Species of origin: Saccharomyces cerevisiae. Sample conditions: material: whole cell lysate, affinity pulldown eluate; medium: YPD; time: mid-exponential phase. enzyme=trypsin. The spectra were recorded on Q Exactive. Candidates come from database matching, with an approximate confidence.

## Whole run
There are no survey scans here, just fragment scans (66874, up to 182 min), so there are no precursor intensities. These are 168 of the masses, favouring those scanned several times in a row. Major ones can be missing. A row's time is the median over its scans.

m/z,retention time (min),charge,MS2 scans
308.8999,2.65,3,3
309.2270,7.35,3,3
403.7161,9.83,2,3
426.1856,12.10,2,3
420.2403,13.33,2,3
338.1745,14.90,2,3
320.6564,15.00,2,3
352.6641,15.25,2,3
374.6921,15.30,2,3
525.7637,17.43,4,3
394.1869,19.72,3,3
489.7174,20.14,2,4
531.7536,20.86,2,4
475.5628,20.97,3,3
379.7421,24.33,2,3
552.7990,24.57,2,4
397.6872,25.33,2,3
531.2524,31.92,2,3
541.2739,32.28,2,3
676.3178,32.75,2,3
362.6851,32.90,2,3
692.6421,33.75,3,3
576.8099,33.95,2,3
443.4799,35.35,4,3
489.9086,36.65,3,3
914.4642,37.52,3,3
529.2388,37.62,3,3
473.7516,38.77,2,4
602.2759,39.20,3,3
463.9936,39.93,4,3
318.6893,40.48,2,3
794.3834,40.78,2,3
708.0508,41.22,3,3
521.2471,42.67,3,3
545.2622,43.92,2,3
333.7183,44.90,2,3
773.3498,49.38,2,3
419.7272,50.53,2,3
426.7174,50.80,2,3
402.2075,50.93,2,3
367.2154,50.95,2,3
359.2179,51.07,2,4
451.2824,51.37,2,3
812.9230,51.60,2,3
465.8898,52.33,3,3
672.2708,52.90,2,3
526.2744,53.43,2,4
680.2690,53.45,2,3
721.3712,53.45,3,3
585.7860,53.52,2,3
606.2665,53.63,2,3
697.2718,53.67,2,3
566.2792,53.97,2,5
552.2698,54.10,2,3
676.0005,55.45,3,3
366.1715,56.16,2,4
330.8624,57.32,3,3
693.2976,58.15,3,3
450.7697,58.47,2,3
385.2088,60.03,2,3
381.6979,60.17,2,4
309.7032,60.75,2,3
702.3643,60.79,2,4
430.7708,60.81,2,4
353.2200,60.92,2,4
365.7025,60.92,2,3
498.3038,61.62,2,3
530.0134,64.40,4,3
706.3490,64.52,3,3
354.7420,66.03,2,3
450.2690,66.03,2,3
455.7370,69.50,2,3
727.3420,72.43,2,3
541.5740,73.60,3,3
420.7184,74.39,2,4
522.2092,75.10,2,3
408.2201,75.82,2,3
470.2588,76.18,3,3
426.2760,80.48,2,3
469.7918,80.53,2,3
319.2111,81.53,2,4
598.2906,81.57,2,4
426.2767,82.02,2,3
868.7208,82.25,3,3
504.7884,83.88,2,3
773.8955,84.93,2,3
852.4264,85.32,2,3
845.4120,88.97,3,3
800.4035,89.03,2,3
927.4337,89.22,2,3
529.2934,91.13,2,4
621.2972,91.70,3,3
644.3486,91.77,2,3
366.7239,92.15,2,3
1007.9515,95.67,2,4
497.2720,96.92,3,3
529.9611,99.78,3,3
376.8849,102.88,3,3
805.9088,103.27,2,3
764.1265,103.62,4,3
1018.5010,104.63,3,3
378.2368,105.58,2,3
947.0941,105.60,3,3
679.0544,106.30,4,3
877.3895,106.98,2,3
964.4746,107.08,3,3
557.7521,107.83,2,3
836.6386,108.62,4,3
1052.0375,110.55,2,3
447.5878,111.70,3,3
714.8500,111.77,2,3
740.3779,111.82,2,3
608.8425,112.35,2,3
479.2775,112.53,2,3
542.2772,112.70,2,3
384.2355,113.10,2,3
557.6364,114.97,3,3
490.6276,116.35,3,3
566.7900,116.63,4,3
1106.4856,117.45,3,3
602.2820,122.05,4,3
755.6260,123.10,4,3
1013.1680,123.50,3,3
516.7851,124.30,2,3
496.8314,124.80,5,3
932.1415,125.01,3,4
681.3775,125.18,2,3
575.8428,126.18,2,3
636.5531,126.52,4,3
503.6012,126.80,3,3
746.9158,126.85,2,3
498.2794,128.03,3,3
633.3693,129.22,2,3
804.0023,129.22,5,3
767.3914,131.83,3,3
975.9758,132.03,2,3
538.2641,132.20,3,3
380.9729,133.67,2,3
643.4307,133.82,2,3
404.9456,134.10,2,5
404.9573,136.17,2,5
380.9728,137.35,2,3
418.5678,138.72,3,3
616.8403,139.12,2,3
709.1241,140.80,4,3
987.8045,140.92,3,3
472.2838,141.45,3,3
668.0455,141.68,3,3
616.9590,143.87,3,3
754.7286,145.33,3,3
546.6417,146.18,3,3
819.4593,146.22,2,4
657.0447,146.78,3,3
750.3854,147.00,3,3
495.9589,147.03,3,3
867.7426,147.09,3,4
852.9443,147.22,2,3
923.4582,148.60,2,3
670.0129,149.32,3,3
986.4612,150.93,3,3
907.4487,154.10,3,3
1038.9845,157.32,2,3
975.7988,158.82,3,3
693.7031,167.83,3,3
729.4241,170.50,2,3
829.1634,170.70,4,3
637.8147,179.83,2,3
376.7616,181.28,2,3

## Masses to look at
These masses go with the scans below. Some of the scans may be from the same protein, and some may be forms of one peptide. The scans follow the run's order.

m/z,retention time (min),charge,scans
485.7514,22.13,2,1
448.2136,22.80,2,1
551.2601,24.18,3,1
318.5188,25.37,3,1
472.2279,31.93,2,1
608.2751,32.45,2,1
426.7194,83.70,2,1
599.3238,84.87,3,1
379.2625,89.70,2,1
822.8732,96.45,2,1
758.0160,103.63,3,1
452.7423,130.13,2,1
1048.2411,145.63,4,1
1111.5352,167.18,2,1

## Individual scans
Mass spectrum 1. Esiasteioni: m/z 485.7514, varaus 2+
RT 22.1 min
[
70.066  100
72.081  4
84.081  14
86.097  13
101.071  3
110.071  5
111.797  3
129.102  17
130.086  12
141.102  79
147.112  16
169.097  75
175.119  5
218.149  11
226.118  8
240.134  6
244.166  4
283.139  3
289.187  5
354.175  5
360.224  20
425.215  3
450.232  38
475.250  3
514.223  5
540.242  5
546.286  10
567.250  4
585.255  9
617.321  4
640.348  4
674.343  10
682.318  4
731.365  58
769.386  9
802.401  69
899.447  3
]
Hits:
- APAGGAADAAAK (prob. 0.99)
Peak identities: [(70.066, "immonium P"), (141.102, "a2"), (169.097, "b2"), (802.401, "y10"), (731.365, "y9"), (450.232, "y11(2+)"), (360.224, "y4"), (129.102, "y1-H2O"), (147.112, "y1"), (84.081, "immonium K-NH3"), (130.086, "y1-NH3"), (218.149, "y2"), (674.343, "y8"), (546.286, "y6"), (226.118, "int(PAG)"), (240.134, "b3"), (289.187, "y3"), (354.175, "b5"), (617.321, "y7"), (682.318, "b9"), (283.139, "int(PAGG)"), (899.447, "y11"), (425.215, "b6"), (475.250, "y5")]

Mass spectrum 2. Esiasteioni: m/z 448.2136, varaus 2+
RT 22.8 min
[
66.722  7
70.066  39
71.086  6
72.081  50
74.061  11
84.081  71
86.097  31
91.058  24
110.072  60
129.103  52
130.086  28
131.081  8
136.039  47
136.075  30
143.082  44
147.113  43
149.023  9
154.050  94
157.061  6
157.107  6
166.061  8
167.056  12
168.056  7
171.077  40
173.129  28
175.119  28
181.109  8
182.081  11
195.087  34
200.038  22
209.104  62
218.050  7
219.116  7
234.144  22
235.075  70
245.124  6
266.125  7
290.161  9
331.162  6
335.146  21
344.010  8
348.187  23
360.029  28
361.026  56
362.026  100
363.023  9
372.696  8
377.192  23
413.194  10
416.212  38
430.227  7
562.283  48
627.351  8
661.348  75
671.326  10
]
Hits:
- SM[+15.9949]VDVNSK (prob. 0.99)
Peak identities: [(661.348, "y6"), (84.081, "immonium K-NH3"), (235.075, "b2"), (129.103, "y1-H2O"), (72.081, "immonium V"), (562.283, "y5"), (147.113, "y1"), (171.077, "b2-CH4SO"), (416.212, "prec-CH4SO(2+)"), (130.086, "y1-NH3"), (348.187, "y3"), (234.144, "y2"), (430.227, "y4-NH3"), (331.162, "y3-NH3")]

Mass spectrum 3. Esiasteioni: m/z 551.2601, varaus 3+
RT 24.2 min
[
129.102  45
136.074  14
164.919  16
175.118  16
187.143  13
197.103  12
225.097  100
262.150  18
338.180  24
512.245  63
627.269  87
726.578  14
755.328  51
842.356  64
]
Hits:
- SHIKDTQSQDSYSR (prob. 0.99)
Peak identities: [(225.097, "b2"), (627.269, "y5"), (842.356, "y7"), (512.245, "y4"), (755.328, "y6"), (338.180, "b3"), (262.150, "y2"), (175.118, "y1"), (136.074, "immonium Y"), (197.103, "a2")]

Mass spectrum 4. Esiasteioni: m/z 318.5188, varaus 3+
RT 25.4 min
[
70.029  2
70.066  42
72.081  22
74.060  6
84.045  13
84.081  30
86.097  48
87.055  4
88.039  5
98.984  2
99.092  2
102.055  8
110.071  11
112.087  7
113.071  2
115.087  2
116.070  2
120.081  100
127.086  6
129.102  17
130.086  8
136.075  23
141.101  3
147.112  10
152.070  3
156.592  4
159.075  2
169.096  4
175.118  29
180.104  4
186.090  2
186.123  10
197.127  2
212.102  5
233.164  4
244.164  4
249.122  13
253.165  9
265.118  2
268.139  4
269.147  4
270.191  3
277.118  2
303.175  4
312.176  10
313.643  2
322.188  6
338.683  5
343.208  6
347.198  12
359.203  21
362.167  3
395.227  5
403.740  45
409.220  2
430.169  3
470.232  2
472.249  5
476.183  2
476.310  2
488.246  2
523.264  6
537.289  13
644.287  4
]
Hits:
- FLRPHQR (prob. 0.98)
Peak identities: [(120.081, "immonium F"), (86.097, "immonium L/I"), (403.740, "y6(2+)"), (70.066, "immonium P"), (175.118, "y1"), (84.045, "immonium Q-NH3"), (537.289, "y4"), (347.198, "y5(2+)"), (110.071, "immonium H"), (112.087, "immonium R-NH3"), (338.683, "y5-NH3(2+)"), (395.227, "y6-NH3(2+)"), (233.164, "a2"), (303.175, "y2"), (269.147, "y4(2+)"), (270.191, "int(LR)")]

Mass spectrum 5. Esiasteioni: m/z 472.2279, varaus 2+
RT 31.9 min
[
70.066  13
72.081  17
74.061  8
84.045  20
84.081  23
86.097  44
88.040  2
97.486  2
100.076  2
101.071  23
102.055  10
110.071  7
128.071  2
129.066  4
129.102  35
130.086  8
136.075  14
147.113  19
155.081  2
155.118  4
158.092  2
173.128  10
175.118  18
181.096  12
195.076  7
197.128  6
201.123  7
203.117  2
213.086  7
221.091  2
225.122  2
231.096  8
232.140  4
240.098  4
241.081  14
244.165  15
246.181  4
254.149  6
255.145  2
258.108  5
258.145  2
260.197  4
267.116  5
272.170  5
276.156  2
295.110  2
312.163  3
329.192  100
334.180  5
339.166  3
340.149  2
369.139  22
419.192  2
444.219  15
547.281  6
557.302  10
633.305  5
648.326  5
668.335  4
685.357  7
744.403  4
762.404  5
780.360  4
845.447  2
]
Hits:
- EEQIDPGR (prob. 0.99)
Peak identities: [(329.192, "y3"), (86.097, "immonium L/I"), (101.071, "immonium Q"), (369.139, "b3-H2O"), (84.045, "immonium E-H2O"), (175.118, "y1"), (444.219, "y4"), (241.081, "b2-H2O"), (70.066, "immonium P"), (102.055, "a1"), (557.302, "y5"), (231.096, "a2"), (685.357, "y6"), (213.086, "int(DP)"), (258.108, "int(EQ)"), (334.180, "y6-H2O(2+)"), (668.335, "y6-NH3"), (240.098, "int(EQ-H2O)"), (232.140, "y2"), (312.163, "y3-NH3"), (158.092, "y1-NH3"), (155.081, "int(PG)"), (88.040, "immonium D")]

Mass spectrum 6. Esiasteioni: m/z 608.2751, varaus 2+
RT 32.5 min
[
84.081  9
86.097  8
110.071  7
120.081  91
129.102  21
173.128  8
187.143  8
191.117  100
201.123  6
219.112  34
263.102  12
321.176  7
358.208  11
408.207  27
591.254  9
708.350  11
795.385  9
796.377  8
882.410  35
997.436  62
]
Hits:
- AFDSSSNVSSSK (prob. 0.99)
Peak identities: [(191.117, "a2"), (120.081, "immonium F"), (997.436, "y10"), (882.410, "y9"), (219.112, "b2"), (408.207, "y4"), (129.102, "y1-H2O"), (263.102, "int(FD)"), (708.350, "y7"), (795.385, "y8"), (84.081, "immonium K-NH3"), (321.176, "y3")]

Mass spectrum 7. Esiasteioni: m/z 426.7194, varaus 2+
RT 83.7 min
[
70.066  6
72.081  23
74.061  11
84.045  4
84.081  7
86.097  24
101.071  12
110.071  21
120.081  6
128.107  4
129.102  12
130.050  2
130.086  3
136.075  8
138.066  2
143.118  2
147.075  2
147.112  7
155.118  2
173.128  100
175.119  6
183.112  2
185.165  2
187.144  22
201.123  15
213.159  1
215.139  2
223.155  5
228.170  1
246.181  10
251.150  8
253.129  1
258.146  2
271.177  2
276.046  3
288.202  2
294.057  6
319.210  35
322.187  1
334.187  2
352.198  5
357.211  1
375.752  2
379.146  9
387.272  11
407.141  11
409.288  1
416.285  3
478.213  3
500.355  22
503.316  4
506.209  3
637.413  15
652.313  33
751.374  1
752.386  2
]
Hits:
- TVC[+45.9877]SGLVK (prob. 0.99)
Peak identities: [(173.128, "a2"), (652.313, "y6"), (86.097, "immonium L/I"), (72.081, "immonium V"), (201.123, "b2"), (129.102, "y1-H2O"), (407.141, "int(C[+45.9877]SGL)"), (74.061, "a1"), (246.181, "y2"), (84.081, "immonium K-NH3"), (147.112, "y1"), (294.057, "int(C[+45.9877]SG)"), (503.316, "y5"), (276.046, "int(C[+45.9877]SG-H2O)"), (130.086, "y1-NH3"), (416.285, "y4"), (258.146, "int(SGL)"), (185.165, "int(LV-CO)"), (183.112, "b2-H2O"), (228.170, "y2-H2O"), (357.211, "int(SGLV)"), (213.159, "int(LV)")]

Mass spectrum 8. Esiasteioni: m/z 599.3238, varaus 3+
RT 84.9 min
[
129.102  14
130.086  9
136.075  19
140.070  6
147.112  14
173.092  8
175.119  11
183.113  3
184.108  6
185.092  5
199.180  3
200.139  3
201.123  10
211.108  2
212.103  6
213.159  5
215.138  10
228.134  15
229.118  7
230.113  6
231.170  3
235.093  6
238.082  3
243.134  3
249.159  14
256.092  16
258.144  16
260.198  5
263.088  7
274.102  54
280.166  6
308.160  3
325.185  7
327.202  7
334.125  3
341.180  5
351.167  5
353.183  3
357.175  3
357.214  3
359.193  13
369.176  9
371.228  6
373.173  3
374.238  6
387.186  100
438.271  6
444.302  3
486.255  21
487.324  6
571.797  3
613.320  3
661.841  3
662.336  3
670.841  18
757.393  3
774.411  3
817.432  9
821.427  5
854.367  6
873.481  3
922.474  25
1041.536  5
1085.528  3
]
Hits:
- QTLLPTTSHSQDINLK (prob. 0.99)
Peak identities: [(670.841, "y12(2+)"), (147.112, "y1"), (129.102, "y1-H2O"), (817.432, "y7"), (130.086, "y1-NH3"), (325.185, "b3-H2O"), (438.271, "b4-H2O"), (487.324, "y4"), (212.103, "b2-H2O"), (230.113, "b2"), (374.238, "y3"), (1041.536, "y9"), (260.198, "y2"), (662.336, "y12-NH3(2+)"), (357.214, "y3-NH3"), (571.797, "y10(2+)"), (661.841, "y12-H2O(2+)"), (613.320, "y11-H2O(2+)")]

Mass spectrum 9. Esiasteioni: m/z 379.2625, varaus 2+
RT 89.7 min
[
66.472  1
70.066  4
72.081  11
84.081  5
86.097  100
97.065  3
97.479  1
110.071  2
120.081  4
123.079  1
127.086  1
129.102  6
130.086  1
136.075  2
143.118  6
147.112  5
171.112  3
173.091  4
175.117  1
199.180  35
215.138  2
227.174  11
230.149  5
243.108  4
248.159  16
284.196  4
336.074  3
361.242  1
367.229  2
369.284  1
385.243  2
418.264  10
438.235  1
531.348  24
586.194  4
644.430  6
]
Hits:
- LLLGITK (prob. 0.99)
Peak identities: [(86.097, "immonium L/I"), (199.180, "a2"), (531.348, "y5"), (248.159, "y2"), (227.174, "b2"), (418.264, "y4"), (143.118, "int(LG-CO)"), (129.102, "y1-H2O"), (644.430, "y6"), (147.112, "y1"), (230.149, "y2-H2O"), (84.081, "immonium K-NH3"), (284.196, "int(LLG)"), (171.112, "int(LG)"), (385.243, "int(LGIT)"), (215.138, "int(IT)"), (130.086, "y1-NH3"), (361.242, "y3")]

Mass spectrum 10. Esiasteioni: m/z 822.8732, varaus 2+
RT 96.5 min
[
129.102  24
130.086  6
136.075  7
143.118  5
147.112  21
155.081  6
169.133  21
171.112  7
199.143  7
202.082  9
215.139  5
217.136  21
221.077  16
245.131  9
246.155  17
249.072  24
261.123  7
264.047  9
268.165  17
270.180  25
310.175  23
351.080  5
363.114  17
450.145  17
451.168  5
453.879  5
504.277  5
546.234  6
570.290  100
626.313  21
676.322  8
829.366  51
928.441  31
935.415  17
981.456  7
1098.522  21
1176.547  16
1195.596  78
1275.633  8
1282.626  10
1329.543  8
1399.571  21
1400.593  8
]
Hits:
- VC[+45.9877]NSPGLVGSDPYYK (prob. 0.99)
Peak identities: [(570.290, "y4"), (1195.596, "y11"), (829.366, "y7"), (928.441, "y8"), (270.180, "int(GLV)"), (249.072, "b2"), (129.102, "y1-H2O"), (310.175, "y2"), (147.112, "y1"), (268.165, "int(PGL)"), (450.145, "b4"), (363.114, "b3"), (221.077, "a2"), (1282.626, "y12"), (202.082, "int(NS)"), (264.047, "int(C[+45.9877]N)"), (171.112, "int(GL)"), (261.123, "int(PY)"), (136.075, "immonium Y"), (155.081, "int(PG)"), (130.086, "y1-NH3"), (351.080, "int(C[+45.9877]NS)"), (143.118, "int(GL-CO)")]

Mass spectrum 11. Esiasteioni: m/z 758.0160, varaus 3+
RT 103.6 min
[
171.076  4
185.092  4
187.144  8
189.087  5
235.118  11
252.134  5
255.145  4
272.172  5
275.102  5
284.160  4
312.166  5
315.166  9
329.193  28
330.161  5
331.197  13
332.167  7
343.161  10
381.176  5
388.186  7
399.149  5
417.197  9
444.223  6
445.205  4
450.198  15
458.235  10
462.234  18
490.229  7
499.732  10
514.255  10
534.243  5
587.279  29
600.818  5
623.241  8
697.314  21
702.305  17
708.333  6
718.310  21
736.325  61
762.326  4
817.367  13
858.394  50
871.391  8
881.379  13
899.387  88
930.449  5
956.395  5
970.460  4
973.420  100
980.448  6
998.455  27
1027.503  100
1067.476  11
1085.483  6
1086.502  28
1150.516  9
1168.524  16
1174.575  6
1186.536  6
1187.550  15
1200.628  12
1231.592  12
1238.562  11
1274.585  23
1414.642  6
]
Hits:
- HPDADSLYVSTIDVGDEEGPR (prob. 0.99)
Peak identities: [(973.420, "y9"), (899.387, "b8"), (736.325, "b7"), (858.394, "y8"), (587.279, "y5"), (329.193, "y3"), (1086.502, "y10"), (998.455, "b9"), (1274.585, "y12"), (718.310, "b7-H2O"), (702.305, "y6"), (1168.524, "b11-H2O"), (1187.550, "y11"), (450.198, "b8(2+)"), (881.379, "b8-H2O"), (235.118, "b2"), (1067.476, "b10-H2O"), (458.235, "y4"), (499.732, "b9(2+)"), (417.197, "int(STID)"), (623.241, "b6"), (871.391, "a8"), (1186.536, "b11"), (1085.483, "b10"), (708.333, "a7"), (980.448, "b9-H2O"), (1414.642, "b13"), (189.087, "int(ST)"), (312.166, "y3-NH3"), (272.172, "y2"), (399.149, "int(PDAD)"), (534.243, "b10-H2O(2+)"), (956.395, "y9-NH3"), (255.145, "y2-NH3"), (970.460, "a9"), (171.076, "int(ST-H2O)")]

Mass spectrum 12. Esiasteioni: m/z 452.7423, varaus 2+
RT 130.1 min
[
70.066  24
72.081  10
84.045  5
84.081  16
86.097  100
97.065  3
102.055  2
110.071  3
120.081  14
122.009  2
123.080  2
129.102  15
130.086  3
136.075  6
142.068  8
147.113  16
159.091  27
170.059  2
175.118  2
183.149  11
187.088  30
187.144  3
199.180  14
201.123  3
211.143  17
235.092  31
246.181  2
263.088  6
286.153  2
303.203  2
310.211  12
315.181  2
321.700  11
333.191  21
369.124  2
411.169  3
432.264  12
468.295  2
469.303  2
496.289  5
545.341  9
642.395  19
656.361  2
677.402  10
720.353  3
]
Hits:
- LC[+45.9877]PLVWK (prob. 0.99)
Peak identities: [(86.097, "immonium L/I"), (235.092, "a2"), (159.091, "immonium W"), (70.066, "immonium P"), (333.191, "y2"), (642.395, "y5"), (211.143, "int(PL)"), (147.113, "y1"), (84.081, "immonium K-NH3"), (129.102, "y1-H2O"), (310.211, "int(PLV)"), (432.264, "y3"), (321.700, "y5(2+)"), (183.149, "int(PL-CO)"), (72.081, "immonium V"), (545.341, "y4"), (263.088, "b2"), (496.289, "int(PLVW)"), (130.086, "y1-NH3"), (286.153, "int(VW)"), (315.181, "y2-H2O")]

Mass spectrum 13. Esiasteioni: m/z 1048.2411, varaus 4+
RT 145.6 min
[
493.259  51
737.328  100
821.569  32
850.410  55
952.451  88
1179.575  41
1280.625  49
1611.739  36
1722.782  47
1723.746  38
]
Hits:
- DNTGNLSHIPGEWEATPATASTDVLSNETTEVIEDGSTTK at M+2 (prob. 0.40)
- DNTGNLSHIPGEWEATPATASTDVLSN[+0.9840]ETTEVIEDGSTTK at M+1 (prob. 0.20)
Either deamidation, or the instrument picked a heavier isotope.
Peak identities, taking the likeliest candidate: [(737.328, "y7"), (952.451, "b9"), (850.410, "y8"), (493.259, "y5"), (1280.625, "y12"), (1722.782, "b16"), (1179.575, "y11"), (1611.739, "b31-NH3(2+)")]

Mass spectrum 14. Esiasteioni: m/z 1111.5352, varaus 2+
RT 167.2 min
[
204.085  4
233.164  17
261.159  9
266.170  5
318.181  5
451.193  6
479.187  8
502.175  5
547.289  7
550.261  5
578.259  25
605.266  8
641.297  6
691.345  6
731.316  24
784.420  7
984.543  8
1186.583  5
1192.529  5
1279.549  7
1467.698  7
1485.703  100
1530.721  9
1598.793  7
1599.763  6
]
Hits:
- FLGSSMLPSDSDSLFETLFK at M+1 (prob. 0.90)
Peak identities: [(1485.703, "y13"), (233.164, "a2"), (261.159, "b2"), (984.543, "y8"), (605.266, "b6-H2O"), (784.420, "y6"), (1598.793, "y14"), (1467.698, "y13-H2O"), (1186.583, "y10"), (502.175, "int(PSDSD)"), (318.181, "b3")]

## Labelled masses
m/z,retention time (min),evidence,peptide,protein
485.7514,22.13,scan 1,APAGGAADAAAK,ARC1
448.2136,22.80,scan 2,SM[+15.9949]VDVNSK,EDE1
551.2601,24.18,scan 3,SHIKDTQSQDSYSR,RDH54
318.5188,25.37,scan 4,FLRPHQR,RDH54
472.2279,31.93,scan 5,EEQIDPGR,DCP2
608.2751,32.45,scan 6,AFDSSSNVSSSK,DCP2
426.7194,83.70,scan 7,TVC[+45.9877]SGLVK,ARC1
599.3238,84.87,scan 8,QTLLPTTSHSQDINLK,OCH1
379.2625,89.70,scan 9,LLLGITK,DCP2
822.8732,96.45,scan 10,VC[+45.9877]NSPGLVGSDPYYK,RDH54
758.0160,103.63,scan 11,HPDADSLYVSTIDVGDEEGPR,ARC1
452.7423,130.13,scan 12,LC[+45.9877]PLVWK,DCP2
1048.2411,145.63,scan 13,DNTGNLSHIPGEWEATPATASTDVLSNETTEVIEDGSTTK at M+2 (only a guess),"EDE1, if the peptide is right"
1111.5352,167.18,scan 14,FLGSSMLPSDSDSLFETLFK at M+1,RDH54

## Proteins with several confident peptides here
- Scans 1, 7 and 11: 3 peptides of tRNA-aminoacylation cofactor ARC1 (ARC1, P46672). These scans cover residues 136-147 and 222-250 of its 376 residues.
- Scans 3, 4, 10 and 14: 4 peptides of DNA repair and recombination protein RDH54 (RDH54, P38086). These scans cover residues 147-166, 295-301 and 631-659 of its 958 residues.
- Scans 5, 6, 9 and 12: 4 peptides of m7GpppN-mRNA hydrolase (DCP2, P53550). These scans cover residues 78-84, 257-271 and 720-731 of its 970 residues.